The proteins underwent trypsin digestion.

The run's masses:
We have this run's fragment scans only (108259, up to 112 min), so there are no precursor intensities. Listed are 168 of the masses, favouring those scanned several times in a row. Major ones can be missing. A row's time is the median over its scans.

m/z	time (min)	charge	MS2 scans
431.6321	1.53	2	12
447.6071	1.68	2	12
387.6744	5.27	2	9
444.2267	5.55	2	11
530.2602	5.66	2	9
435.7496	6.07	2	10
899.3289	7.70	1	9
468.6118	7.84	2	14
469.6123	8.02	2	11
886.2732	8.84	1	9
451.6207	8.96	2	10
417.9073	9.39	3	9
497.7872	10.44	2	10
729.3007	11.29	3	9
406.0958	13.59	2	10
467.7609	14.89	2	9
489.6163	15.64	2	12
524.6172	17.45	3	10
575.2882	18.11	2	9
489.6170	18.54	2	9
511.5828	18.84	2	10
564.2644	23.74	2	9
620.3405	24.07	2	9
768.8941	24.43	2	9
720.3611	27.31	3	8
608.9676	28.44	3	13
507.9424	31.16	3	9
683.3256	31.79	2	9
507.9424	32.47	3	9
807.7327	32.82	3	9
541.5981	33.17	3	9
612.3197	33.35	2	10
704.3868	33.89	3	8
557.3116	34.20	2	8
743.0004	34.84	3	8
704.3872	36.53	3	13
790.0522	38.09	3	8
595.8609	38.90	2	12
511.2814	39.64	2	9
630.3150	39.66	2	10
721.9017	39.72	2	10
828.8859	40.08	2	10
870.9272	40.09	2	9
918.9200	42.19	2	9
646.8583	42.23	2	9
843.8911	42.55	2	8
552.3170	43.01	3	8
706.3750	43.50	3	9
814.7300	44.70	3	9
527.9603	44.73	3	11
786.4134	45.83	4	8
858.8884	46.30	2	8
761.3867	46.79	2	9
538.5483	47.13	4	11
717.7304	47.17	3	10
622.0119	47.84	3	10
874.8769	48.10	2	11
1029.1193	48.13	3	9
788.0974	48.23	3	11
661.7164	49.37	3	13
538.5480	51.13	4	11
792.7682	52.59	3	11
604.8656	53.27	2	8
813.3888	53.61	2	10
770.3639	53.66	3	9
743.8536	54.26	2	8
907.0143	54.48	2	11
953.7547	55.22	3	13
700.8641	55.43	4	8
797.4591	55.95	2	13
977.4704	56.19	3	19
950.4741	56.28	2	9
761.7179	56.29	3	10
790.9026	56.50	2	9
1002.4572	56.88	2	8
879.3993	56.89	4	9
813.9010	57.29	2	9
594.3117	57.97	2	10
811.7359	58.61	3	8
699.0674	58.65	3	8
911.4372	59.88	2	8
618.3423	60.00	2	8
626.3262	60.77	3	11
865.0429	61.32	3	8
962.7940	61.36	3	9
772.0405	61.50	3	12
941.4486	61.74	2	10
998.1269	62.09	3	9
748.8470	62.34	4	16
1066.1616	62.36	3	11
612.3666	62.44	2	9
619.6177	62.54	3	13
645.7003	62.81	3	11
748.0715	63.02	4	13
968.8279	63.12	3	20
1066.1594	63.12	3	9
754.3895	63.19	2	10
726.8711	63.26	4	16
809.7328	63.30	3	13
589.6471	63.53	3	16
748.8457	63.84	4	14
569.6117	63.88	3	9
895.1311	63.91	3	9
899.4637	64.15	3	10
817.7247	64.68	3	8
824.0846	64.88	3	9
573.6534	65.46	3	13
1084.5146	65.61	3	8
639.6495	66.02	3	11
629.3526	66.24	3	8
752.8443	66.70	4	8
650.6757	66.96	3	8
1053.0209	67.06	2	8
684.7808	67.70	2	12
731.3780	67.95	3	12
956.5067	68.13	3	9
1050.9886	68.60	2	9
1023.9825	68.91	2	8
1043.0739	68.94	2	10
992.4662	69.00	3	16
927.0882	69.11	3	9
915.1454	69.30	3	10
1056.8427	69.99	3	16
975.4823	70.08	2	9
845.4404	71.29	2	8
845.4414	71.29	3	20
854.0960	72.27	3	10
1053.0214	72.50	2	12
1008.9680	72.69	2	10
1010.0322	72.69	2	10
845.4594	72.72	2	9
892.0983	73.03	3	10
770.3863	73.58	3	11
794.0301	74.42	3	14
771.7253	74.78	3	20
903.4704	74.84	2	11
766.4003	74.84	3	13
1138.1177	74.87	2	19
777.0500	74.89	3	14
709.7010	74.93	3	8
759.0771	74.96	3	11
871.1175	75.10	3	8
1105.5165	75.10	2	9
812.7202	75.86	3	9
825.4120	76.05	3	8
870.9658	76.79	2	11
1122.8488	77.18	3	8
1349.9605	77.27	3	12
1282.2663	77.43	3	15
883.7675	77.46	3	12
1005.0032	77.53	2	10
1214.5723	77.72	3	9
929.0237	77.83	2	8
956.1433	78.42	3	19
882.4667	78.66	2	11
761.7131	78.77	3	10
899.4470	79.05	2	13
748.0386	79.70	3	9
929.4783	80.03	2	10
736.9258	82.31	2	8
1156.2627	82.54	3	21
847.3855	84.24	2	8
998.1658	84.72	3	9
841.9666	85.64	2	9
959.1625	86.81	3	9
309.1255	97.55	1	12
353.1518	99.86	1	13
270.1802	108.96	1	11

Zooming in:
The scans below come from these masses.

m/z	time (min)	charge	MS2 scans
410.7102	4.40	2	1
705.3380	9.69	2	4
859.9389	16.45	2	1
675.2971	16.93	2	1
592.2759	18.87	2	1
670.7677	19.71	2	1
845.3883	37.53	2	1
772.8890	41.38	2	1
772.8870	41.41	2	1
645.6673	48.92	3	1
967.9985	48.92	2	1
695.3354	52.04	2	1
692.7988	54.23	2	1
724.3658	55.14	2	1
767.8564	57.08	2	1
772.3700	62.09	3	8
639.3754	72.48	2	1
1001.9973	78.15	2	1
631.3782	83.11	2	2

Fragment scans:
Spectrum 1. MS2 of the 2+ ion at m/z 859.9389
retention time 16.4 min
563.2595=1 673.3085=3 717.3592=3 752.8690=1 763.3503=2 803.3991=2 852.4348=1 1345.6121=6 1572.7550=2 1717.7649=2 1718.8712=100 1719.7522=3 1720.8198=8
Peak assignments:
  563.2595 y5
  763.3503 y7
  717.3592 y13++
  752.8690 y14++
  803.3991 y15++
  1572.7550 b15
  1718.8712 prec
Ranked matches:
* ITALNDKTVAEGTEEK [probable, 90%]

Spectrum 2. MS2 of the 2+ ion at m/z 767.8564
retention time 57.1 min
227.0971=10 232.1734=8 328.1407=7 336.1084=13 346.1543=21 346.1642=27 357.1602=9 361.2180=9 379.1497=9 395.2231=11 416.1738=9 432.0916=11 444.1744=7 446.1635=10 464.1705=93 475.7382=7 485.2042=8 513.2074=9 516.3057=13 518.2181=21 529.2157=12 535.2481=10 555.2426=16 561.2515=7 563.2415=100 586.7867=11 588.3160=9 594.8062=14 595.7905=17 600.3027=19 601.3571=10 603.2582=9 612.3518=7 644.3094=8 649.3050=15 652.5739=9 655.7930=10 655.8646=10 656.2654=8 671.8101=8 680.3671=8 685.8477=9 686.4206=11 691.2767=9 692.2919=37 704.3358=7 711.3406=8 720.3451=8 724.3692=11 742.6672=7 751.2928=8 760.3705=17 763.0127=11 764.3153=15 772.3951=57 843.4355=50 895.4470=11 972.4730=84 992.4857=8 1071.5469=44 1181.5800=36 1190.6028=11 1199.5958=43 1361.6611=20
Peak assignments:
  772.3951 y6
  843.4355 y7
  972.4730 y8
  1071.5469 y9
  1199.5958 y10
  600.3027 y10++
  464.1705 b4
  563.2415 b5
  692.2919 b6
  1181.5800 y10-H2O
  446.1635 b4-H2O
  535.2481 a5
  513.2074 internal PDNW
Ranked matches:
* DGYQVEAPDNWLK [probable, 90%]

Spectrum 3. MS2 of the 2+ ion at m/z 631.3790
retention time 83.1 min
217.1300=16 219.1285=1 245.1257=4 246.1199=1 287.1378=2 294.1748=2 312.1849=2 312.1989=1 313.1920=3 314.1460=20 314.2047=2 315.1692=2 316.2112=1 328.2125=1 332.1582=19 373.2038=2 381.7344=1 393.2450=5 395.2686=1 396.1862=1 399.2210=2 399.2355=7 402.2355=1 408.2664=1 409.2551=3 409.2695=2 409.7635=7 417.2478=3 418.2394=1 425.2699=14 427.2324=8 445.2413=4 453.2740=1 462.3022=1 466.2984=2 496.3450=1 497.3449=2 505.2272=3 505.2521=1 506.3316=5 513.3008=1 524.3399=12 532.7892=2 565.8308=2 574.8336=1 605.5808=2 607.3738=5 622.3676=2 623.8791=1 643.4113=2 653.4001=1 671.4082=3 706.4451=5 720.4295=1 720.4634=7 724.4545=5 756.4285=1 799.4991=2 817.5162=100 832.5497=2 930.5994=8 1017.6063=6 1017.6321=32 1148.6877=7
Peak assignments:
  393.2450 y3
  506.3316 y4
  720.4634 y6
  817.5162 y7
  409.2695 y7++
  930.5994 y8
  1017.6321 y9
  1148.6877 y10
  574.8336 y10++
  332.1582 b3
  445.2413 b4
  756.4285 b7
  799.4991 y7-H2O
  565.8308 y10-H2O++
  427.2324 b4-H2O
  622.3676 prec-H2O++
  399.2210 internal SIPT
  524.3399 internal PTLLV
  671.4082 internal PTLLVF
Ranked matches:
* IMSIPTLLVFK [confident, 99%]

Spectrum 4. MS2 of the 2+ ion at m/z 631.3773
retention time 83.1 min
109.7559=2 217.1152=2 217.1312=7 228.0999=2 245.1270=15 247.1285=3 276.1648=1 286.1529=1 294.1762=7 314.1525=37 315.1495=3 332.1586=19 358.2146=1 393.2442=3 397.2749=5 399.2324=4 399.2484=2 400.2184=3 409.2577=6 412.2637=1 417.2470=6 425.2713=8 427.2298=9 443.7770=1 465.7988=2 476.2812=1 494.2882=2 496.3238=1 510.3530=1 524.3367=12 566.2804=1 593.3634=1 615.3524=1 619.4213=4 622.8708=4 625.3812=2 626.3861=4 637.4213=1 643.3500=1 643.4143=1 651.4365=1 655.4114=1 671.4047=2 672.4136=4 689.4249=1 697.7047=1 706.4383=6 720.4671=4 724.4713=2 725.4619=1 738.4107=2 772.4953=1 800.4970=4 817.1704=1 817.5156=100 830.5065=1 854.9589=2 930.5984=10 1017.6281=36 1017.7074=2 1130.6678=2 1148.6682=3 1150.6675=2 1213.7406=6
The same precursor as scan 3 and at about the same time. Recurring here: scan 3's b3, y3, y6, y7, y8, y9 and y10.
Peak assignments:
  294.1762 y2
  393.2442 y3
  619.4213 y5
  720.4671 y6
  817.5156 y7
  409.2577 y7++
  930.5984 y8
  465.7988 y8++
  1017.6281 y9
  1148.6682 y10
  245.1270 b2
  332.1586 b3
  643.3500 b6
  800.4970 y7-NH3
  1130.6678 y10-H2O
  314.1525 b3-H2O
  427.2298 b4-H2O
  738.4107 b7-H2O
  615.3524 a6
  622.8708 prec-NH3++
  425.2713 internal IPTL
  671.4047 internal PTLLVF
Ranked matches:
* IMSIPTLLVFK [confident, 99%]

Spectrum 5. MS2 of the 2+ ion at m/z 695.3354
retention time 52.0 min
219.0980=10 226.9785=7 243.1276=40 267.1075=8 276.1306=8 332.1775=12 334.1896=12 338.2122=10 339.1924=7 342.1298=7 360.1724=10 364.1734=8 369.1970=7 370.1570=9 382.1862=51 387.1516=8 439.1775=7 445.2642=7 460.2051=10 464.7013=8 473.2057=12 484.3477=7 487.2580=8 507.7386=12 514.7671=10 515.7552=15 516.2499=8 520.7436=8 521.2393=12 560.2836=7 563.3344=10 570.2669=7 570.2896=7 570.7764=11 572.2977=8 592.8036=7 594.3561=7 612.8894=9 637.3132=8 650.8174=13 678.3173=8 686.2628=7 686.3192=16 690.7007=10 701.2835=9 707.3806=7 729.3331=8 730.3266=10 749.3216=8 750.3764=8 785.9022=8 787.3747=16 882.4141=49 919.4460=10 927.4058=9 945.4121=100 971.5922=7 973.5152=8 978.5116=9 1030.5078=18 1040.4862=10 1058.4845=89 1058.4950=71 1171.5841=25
Peak assignments:
  219.0980 y2
  332.1775 y3
  445.2642 y4
  382.1862 b3
  729.3331 b6
  945.4121 b8
  473.2057 b8++
  1058.4950 b9
  1171.5841 b10
  650.8174 b11++
  364.1734 b3-H2O
  927.4058 b8-H2O
  1040.4862 b9-H2O
  520.7436 b9-H2O++
Ranked matches:
* MIHPSYSELIEA [confident, 99%]

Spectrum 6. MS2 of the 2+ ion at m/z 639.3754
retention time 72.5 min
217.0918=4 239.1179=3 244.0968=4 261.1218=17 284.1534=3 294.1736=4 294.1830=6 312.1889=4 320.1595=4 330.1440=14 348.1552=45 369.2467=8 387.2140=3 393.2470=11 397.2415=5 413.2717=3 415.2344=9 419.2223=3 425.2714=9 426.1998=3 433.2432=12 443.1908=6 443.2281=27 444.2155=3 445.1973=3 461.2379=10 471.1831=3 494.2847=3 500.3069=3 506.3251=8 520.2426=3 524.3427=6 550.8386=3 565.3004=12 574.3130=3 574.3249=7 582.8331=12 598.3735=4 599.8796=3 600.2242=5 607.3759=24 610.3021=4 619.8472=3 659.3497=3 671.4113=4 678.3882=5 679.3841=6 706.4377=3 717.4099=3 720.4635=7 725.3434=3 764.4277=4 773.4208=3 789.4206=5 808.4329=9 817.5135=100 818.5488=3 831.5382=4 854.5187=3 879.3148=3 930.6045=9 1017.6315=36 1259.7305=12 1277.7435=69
Compared with scan 3, the neutral mass is about 15.99 Da heavier. The peaks in common include that scan's y3, y4, y6, y7, y8 and y9. Shifted by that mass, divided by the ion's charge: that scan's b3 to 348.1552, b4 to 461.2379, y10++ to 582.8331.
Peak assignments:
  294.1830 y2
  393.2470 y3
  506.3251 y4
  720.4635 y6
  817.5135 y7
  930.6045 y8
  1017.6315 y9
  582.8331 y10++
  261.1218 b2
  348.1552 b3
  461.2379 b4
  659.3497 b6
  500.3069 y9-H2O++
  550.8386 y10-CH4SO++
  574.3249 y10-NH3++
  330.1440 b3-H2O
  397.2415 b4-CH4SO
  443.2281 b4-H2O
  320.1595 a3
  433.2432 a4
  607.3759 prec-CH4SO++
  1277.7435 prec
  312.1889 internal IPT
  425.2714 internal IPTL
  524.3427 internal PTLLV
  671.4113 internal PTLLVF
Ranked matches:
* IM[Oxidation]SIPTLLVFK [confident, 99%]

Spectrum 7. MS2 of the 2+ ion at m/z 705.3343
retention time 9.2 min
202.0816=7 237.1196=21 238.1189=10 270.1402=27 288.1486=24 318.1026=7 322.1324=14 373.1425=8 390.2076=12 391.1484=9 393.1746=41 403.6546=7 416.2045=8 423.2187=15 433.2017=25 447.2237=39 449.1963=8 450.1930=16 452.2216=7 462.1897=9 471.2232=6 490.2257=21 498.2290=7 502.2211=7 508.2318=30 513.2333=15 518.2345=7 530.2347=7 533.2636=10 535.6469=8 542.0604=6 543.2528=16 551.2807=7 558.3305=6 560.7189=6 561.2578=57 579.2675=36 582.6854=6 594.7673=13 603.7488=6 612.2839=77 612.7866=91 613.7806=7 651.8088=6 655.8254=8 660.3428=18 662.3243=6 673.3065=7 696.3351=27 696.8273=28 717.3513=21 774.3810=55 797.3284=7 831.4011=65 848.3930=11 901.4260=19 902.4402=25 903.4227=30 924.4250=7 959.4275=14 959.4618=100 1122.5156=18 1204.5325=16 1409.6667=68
Peak assignments:
  390.2076 y3
  447.2237 y4
  660.3428 y6
  717.3513 y7
  774.3810 y8
  831.4011 y9
  416.2045 y9++
  902.4402 y10
  959.4618 y11
  1122.5156 y12
  612.2839 y13++
  288.1486 b3
  508.2318 b5
  579.2675 b6
  471.2232 y11-H2O++
  270.1402 b3-H2O
  433.2017 b4-H2O
  490.2257 b5-H2O
  561.2578 b6-H2O
  551.2807 a6
  696.3351 prec-H2O++
  696.8273 prec-NH3++
  1409.6667 prec
  393.1746 internal TYGA
  612.7866 y13++ iso1
Ranked matches:
* SVTYGAGGGNVGTNR [confident, 99%]

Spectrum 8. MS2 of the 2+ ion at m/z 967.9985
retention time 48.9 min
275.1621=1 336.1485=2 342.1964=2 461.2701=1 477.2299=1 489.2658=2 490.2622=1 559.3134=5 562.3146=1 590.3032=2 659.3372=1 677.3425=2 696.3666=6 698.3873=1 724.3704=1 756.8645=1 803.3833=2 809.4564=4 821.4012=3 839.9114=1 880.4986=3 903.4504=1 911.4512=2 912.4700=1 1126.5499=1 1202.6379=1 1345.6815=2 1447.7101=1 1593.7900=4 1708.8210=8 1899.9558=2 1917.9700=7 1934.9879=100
Peak assignments:
  559.3134 y5
  696.3666 y6
  809.4564 y7
  880.4986 y8
  1345.6815 y13
  1593.7900 y15
  1708.8210 y16
  911.4512 y17++
  342.1964 b3
  489.2658 b4
  590.3032 b5
  677.3425 b6
  821.4012 b8
  1126.5499 b11
  659.3372 b6-H2O
  803.3833 b8-H2O
  461.2701 a4
  1934.9879 prec
  477.2299 internal IDFT
Ranked matches:
* IIDFTSGSAYALHGNLQK [confident, 99%]

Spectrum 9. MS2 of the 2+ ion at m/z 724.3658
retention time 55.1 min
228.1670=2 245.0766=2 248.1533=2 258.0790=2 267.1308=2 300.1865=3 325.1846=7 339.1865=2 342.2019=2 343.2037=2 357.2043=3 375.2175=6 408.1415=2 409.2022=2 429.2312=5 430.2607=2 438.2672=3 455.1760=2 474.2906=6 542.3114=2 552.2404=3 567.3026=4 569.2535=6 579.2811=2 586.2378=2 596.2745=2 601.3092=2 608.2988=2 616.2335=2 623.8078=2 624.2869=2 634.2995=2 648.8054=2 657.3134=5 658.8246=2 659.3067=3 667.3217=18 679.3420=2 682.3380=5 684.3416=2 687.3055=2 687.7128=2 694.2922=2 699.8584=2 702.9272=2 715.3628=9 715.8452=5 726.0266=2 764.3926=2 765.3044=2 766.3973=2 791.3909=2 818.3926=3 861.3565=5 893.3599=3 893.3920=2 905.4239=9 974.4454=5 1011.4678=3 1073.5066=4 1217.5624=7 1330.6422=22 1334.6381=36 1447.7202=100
Peak assignments:
  375.2175 y3
  474.2906 y4
  766.3973 y6
  1334.6381 y11
  325.1846 b3
  438.2672 b4
  567.3026 b5
  682.3380 b6
  974.4454 b8
  1073.5066 b9
  601.3092 b10++
  1330.6422 b11
  357.2043 y3-H2O
  658.8246 y11-H2O++
  659.3067 y11-NH3++
  657.3134 b11-NH3++
  715.3628 prec-H2O++
  715.8452 prec-NH3++
  1447.7202 prec
  569.2535 internal PNLED
Ranked matches:
* LPNLEDYEVKEV [confident, 99%]

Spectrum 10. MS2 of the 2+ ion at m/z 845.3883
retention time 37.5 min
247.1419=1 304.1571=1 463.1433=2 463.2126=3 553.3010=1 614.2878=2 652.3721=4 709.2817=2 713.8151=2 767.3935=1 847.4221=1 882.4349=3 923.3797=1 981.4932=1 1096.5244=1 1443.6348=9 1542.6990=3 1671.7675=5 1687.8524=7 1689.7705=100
Peak assignments:
  553.3010 y4
  652.3721 y5
  767.3935 y6
  882.4349 y7
  981.4932 y8
  1096.5244 y9
  614.2878 y10++
  1443.6348 y12
  1542.6990 y13
  247.1419 b2
  463.2126 b4
  709.2817 b6
  923.3797 b8
  713.8151 y12-NH3++
  1689.7705 prec
  463.1433 internal TDMD
Ranked matches:
* FVTDMDVDDVSYRK [confident, 99%]

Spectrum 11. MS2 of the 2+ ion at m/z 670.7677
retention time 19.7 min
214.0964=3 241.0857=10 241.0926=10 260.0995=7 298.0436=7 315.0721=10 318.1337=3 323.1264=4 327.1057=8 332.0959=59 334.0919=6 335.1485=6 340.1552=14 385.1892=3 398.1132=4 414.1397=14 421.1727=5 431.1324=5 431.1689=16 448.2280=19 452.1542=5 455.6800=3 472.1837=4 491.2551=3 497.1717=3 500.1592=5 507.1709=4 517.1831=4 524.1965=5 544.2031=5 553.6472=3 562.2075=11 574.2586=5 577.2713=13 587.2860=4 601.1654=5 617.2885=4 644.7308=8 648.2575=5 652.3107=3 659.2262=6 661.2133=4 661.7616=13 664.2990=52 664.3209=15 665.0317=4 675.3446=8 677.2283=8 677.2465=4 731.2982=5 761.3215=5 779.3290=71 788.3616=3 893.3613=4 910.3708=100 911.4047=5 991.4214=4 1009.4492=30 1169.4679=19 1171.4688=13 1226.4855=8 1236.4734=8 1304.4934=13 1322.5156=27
Peak assignments:
  335.1485 y2
  448.2280 y3
  577.2713 y4
  664.2990 y5
  779.3290 y6
  910.3708 y7
  1009.4492 y8
  1169.4679 y9
  1226.4855 y10
  332.0959 b3
  431.1689 b4
  562.2075 b5
  677.2283 b6
  761.3215 y6-H2O
  991.4214 y8-H2O
  315.0721 b3-NH3
  414.1397 b4-NH3
  544.2031 b5-H2O
  659.2262 b6-H2O
  661.7616 prec-H2O++
Ranked matches:
* NGC[Carbamidomethyl]VMDSELC[Carbamidomethyl]R [confident, 99%]

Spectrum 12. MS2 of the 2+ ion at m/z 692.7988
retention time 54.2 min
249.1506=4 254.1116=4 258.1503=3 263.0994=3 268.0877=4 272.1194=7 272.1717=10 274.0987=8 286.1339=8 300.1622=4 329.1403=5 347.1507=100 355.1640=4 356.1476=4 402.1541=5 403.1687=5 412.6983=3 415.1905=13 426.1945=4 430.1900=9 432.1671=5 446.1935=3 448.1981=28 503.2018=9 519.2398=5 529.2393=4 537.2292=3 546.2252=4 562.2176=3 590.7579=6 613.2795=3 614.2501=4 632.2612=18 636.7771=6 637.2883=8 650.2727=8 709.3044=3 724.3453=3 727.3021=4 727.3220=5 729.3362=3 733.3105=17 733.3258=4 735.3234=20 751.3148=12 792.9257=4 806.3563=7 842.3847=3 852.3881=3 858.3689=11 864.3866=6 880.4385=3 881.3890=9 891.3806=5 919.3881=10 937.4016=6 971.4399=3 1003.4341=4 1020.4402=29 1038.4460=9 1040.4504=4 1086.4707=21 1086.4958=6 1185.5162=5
Peak assignments:
  347.1507 y4
  448.1981 y5
  735.3234 y7
  274.0987 b3
  402.1541 b5
  503.2018 b6
  650.2727 b7
  751.3148 b8
  937.4016 b9
  1038.4460 b10
  329.1403 y4-H2O
  430.1900 y5-H2O
  864.3866 y8-H2O
  632.2612 b7-H2O
  733.3105 b8-H2O
  919.3881 b9-H2O
  1020.4402 b10-H2O
  254.1116 internal PSS-H2O
  272.1194 internal PSS
  286.1339 internal TPS
Ranked matches:
* DASGATFTWTPSSG [confident, 99%]

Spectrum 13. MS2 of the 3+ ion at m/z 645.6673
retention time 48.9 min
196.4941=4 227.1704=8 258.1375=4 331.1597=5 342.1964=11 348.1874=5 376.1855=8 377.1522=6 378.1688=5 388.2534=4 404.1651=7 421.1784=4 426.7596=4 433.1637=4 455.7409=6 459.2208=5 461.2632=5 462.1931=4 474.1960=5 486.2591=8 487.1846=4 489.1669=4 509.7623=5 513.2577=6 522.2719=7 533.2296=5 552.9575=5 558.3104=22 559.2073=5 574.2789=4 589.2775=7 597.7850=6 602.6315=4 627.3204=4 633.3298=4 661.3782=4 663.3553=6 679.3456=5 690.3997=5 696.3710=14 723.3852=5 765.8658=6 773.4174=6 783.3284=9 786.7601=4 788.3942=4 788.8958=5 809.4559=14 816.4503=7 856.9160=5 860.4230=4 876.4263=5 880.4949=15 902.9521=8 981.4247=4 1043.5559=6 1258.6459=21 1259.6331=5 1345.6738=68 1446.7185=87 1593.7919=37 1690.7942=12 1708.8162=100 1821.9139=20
Same neutral mass as scan 8, in a different charge state and at about the same time. The peaks in common include that scan's b3, y6, y7, y8, y13, y15 and y16.
Peak assignments:
  388.2534 y3
  696.3710 y6
  809.4559 y7
  880.4949 y8
  1043.5559 y9
  1258.6459 y12
  1345.6738 y13
  1446.7185 y14
  1593.7919 y15
  1708.8162 y16
  1821.9139 y17
  227.1704 b2
  342.1964 b3
  679.3456 y6-NH3
  788.3942 y15-H2O++
  1690.7942 y16-H2O
  765.8658 b15-NH3++
  348.1874 internal YAL
  376.1855 internal IDF
  788.8958 y15-H2O++ iso1
Ranked matches:
* IIDFTSGSAYALHGNLQK [confident, 99%]

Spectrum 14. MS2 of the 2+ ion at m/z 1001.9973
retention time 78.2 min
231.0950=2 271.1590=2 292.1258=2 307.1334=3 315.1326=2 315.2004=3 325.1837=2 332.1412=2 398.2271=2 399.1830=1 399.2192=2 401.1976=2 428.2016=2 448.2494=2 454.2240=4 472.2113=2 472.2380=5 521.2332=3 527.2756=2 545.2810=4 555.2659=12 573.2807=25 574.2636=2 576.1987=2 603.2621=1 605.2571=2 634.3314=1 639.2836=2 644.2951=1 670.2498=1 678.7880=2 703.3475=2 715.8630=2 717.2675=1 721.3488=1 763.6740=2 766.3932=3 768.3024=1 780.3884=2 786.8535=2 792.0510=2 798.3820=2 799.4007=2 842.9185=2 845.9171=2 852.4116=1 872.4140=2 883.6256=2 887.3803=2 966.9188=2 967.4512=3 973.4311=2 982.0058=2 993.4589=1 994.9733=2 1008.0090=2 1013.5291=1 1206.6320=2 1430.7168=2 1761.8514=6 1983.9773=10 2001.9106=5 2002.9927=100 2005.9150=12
Peak assignments:
  521.2332 y4
  634.3314 y5
  1430.7168 y12
  715.8630 y12++
  766.3932 y13++
  1761.8514 y15
  472.2380 b5
  573.2807 b6
  872.4140 y15-H2O++
  325.1837 b4-H2O
  454.2240 b5-H2O
  780.3884 b8-H2O
  2002.9927 prec
Ranked matches:
* AGITETPQTLEDLLDVC[Carbamidomethyl]K [probable, 90%]

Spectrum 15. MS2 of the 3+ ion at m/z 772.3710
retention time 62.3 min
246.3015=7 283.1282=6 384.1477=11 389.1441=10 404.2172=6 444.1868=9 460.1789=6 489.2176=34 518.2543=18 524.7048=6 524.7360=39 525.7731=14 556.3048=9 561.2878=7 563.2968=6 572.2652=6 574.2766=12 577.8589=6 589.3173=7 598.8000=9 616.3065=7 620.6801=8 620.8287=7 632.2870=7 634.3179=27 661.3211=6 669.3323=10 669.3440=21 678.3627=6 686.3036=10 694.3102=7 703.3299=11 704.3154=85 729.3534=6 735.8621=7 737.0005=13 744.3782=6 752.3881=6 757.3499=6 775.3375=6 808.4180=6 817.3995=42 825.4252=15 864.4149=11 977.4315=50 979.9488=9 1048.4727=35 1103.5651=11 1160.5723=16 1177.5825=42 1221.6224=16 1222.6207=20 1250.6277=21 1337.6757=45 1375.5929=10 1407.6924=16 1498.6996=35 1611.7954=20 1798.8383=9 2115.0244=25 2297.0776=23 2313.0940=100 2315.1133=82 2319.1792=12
Peak assignments:
  404.2172 y4
  518.2543 y5
  704.3154 y7
  817.3995 y8
  977.4315 y9
  489.2176 y9++
  1048.4727 y10
  524.7360 y10++
  632.2870 y13++
  2115.0244 y21
  729.3534 y22+++
  825.4252 b8
  598.8000 b12++
  634.3179 b13++
  1498.6996 b15
  1611.7954 b16
  572.2652 y6-NH3
  686.3036 y7-H2O
  444.1868 b5-H2O
  561.2878 b11-H2O++
  1250.6277 b13-NH3
  661.3211 b14-NH3++
  389.1441 internal C[Carbamidomethyl]LD
Ranked matches:
* EAGGFLHLINSGAAC[Carbamidomethyl]LDANGEAK [probable, 90%]

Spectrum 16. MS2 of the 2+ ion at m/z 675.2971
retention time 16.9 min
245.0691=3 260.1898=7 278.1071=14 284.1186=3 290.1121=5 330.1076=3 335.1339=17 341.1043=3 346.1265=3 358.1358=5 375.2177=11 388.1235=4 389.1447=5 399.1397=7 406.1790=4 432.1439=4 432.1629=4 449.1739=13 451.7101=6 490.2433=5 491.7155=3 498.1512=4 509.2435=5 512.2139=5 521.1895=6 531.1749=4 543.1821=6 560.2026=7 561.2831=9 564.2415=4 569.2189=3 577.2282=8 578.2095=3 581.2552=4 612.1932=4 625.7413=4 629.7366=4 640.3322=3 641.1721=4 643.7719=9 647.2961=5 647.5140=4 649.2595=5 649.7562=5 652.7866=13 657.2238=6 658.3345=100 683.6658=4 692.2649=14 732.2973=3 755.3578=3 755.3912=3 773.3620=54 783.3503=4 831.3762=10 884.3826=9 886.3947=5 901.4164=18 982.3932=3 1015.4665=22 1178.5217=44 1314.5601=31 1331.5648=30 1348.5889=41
Peak assignments:
  260.1898 y2
  375.2177 y3
  490.2433 y4
  561.2831 y5
  658.3345 y6
  773.3620 y7
  901.4164 y8
  1015.4665 y9
  1178.5217 y10
  335.1339 b3
  449.1739 b4
  577.2282 b5
  692.2649 b6
  640.3322 y6-H2O
  755.3578 y7-H2O
  884.3826 y8-NH3
  581.2552 y10-NH3++
  432.1439 b4-NH3
  560.2026 b5-NH3
Ranked matches:
* GNYNQDPADDLK [confident, 99%]

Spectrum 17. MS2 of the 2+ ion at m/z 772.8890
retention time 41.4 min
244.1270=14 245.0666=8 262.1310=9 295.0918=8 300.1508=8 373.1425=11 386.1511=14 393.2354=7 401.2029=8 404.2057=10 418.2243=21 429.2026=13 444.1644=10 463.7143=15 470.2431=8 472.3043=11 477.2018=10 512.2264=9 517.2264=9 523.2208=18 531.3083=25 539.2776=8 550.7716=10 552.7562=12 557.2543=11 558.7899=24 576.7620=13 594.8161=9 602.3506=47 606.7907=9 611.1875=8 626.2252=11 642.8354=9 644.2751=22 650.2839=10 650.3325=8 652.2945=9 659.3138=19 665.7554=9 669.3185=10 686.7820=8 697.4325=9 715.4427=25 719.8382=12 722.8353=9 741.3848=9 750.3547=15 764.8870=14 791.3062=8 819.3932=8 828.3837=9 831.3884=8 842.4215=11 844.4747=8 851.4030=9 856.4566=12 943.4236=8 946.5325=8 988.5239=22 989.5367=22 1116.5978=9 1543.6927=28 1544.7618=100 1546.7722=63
Peak assignments:
  418.2243 y4
  531.3083 y5
  602.3506 y6
  715.4427 y7
  988.5239 y10
  1116.5978 y11
  558.7899 y11++
  300.1508 b3
  429.2026 b4
  557.2543 b5
  644.2751 b6
  943.4236 b9
  244.1270 y2-H2O
  401.2029 y4-NH3
  697.4325 y7-H2O
  1544.7618 prec
Ranked matches:
* AIDEQSADIALGVDK [confident, 99%]

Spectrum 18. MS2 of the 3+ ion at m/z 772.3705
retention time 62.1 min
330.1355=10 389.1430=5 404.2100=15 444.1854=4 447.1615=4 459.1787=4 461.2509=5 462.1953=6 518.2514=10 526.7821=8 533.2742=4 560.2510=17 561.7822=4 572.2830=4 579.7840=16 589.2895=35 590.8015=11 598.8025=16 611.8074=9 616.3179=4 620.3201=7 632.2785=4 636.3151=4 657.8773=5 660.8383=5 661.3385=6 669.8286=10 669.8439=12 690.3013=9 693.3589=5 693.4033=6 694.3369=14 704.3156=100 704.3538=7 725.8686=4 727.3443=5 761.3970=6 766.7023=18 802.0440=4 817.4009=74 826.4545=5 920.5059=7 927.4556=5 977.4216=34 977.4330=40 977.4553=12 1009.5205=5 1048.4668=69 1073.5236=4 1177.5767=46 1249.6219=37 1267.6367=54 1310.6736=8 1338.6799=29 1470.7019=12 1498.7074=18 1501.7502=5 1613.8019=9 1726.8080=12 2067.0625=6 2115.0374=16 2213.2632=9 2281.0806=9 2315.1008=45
Same precursor as scan 15 and at about the same time. Recurring here: scan 15's y4, y5, y7, y8, y9, y10, y13++ and y21.
Peak assignments:
  404.2100 y4
  518.2514 y5
  589.2895 y6
  704.3156 y7
  817.4009 y8
  977.4330 y9
  1048.4668 y10
  560.2510 y11++
  632.2785 y13++
  927.4556 y18++
  2115.0374 y21
  462.1953 b5
  526.7821 b10++
  598.8025 b12++
  1267.6367 b13
  1338.6799 b14
  669.8439 b14++
  1498.7074 b15
  1726.8080 b17
  444.1854 b5-H2O
  694.3369 b7-H2O
  920.5059 b9-H2O
  561.7822 b11-NH3++
  1249.6219 b13-H2O
  660.8383 b14-H2O++
  661.3385 b14-NH3++
  1310.6736 a14
  1470.7019 a15
  766.7023 prec-NH3+++
  2315.1008 prec
Ranked matches:
* EAGGFLHLINSGAAC[Carbamidomethyl]LDANGEAK [confident, 99%]

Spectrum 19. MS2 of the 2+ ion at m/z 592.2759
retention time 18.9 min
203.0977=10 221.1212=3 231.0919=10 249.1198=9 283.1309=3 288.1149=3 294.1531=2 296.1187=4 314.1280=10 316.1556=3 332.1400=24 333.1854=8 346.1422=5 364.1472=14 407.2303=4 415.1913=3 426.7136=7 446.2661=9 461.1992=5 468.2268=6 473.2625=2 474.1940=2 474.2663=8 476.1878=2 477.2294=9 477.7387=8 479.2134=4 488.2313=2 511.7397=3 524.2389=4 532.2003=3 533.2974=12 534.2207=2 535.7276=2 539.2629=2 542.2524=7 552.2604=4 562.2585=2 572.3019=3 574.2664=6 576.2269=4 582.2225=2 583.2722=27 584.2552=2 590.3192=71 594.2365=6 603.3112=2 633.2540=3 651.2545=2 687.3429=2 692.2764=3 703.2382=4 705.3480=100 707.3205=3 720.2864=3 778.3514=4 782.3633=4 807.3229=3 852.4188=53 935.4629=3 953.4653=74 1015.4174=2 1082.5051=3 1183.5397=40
Peak assignments:
  333.1854 y3
  446.2661 y4
  533.2974 y5
  590.3192 y6
  705.3480 y7
  852.4188 y8
  426.7136 y8++
  953.4653 y9
  477.2294 y9++
  1082.5051 y10
  231.0919 b2
  332.1400 b3
  479.2134 b4
  594.2365 b5
  651.2545 b6
  316.1556 y3-NH3
  572.3019 y6-H2O
  687.3429 y7-H2O
  935.4629 y9-H2O
  468.2268 y9-H2O++
  314.1280 b3-H2O
  461.1992 b4-H2O
  576.2269 b5-H2O
  633.2540 b6-H2O
  720.2864 b7-H2O
  203.0977 a2
  583.2722 prec-H2O++
  249.1198 internal TF
  364.1472 internal TFD
Ranked matches:
* TETFDGSISAR [confident, 99%]

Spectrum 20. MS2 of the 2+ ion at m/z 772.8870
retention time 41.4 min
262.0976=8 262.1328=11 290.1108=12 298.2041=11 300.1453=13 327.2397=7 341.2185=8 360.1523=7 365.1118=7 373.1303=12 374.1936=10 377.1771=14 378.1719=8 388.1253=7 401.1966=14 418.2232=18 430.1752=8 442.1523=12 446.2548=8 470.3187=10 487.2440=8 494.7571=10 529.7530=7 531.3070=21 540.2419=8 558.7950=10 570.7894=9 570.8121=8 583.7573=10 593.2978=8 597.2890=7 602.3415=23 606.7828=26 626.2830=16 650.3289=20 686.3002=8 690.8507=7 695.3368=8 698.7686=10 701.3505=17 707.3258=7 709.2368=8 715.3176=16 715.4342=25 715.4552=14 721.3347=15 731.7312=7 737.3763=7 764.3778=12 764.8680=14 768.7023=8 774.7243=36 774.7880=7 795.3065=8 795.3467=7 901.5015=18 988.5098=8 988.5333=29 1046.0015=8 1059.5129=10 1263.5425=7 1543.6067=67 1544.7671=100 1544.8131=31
Same precursor as scan 17 and at about the same time. The peaks in common include that scan's y4, y5, y6, y7, y10 and y11++.
Peak assignments:
  418.2232 y4
  531.3070 y5
  602.3415 y6
  715.4342 y7
  901.5015 y9
  988.5333 y10
  494.7571 y10++
  558.7950 y11++
  737.3763 y14++
  715.3176 b7
  401.1966 y4-NH3
  626.2830 b6-H2O
  764.3778 prec-NH3++
  1544.7671 prec
  341.2185 internal ALGV
  373.1303 internal DEQ
Ranked matches:
* AIDEQSADIALGVDK [confident, 99%]

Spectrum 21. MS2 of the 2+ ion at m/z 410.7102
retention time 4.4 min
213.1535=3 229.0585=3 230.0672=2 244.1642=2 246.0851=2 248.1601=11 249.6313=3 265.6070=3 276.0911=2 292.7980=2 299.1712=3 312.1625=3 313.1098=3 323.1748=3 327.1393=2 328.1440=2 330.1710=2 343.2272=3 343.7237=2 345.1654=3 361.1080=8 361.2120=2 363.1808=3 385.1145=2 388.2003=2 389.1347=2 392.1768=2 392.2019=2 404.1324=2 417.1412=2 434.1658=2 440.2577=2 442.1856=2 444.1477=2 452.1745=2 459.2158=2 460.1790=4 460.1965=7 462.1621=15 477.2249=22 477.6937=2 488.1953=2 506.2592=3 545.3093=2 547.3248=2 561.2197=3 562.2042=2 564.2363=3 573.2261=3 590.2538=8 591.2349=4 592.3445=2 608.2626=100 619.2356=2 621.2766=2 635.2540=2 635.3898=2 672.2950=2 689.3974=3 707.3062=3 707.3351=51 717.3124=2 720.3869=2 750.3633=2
Peak assignments:
  248.1601 y2
  363.1808 y3
  477.2249 y4
  608.2626 y5
  707.3351 y6
  213.1535 b2
  459.2158 y4-H2O
  460.1965 y4-NH3
  590.2538 y5-H2O
  591.2349 y5-NH3
  345.1654 y6-H2O++
  460.1790 internal VMND
  462.1621 internal MNDT
Ranked matches:
* LVMNDTK [probable, 95%]

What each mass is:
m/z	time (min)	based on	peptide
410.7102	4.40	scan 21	LVMNDTK
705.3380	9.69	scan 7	SVTYGAGGGNVGTNR
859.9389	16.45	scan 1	ITALNDKTVAEGTEEK
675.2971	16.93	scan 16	GNYNQDPADDLK
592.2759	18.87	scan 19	TETFDGSISAR
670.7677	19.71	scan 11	NGC[Carbamidomethyl]VMDSELC[Carbamidomethyl]R
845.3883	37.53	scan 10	FVTDMDVDDVSYRK
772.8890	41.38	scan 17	AIDEQSADIALGVDK
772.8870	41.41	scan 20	AIDEQSADIALGVDK
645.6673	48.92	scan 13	IIDFTSGSAYALHGNLQK
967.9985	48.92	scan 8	IIDFTSGSAYALHGNLQK
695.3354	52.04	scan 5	MIHPSYSELIEA
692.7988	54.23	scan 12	DASGATFTWTPSSG
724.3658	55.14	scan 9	LPNLEDYEVKEV
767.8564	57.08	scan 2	DGYQVEAPDNWLK
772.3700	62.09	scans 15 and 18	EAGGFLHLINSGAAC[Carbamidomethyl]LDANGEAK
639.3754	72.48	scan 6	IM[Oxidation]SIPTLLVFK
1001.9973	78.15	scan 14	AGITETPQTLEDLLDVC[Carbamidomethyl]K
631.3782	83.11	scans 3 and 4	IMSIPTLLVFK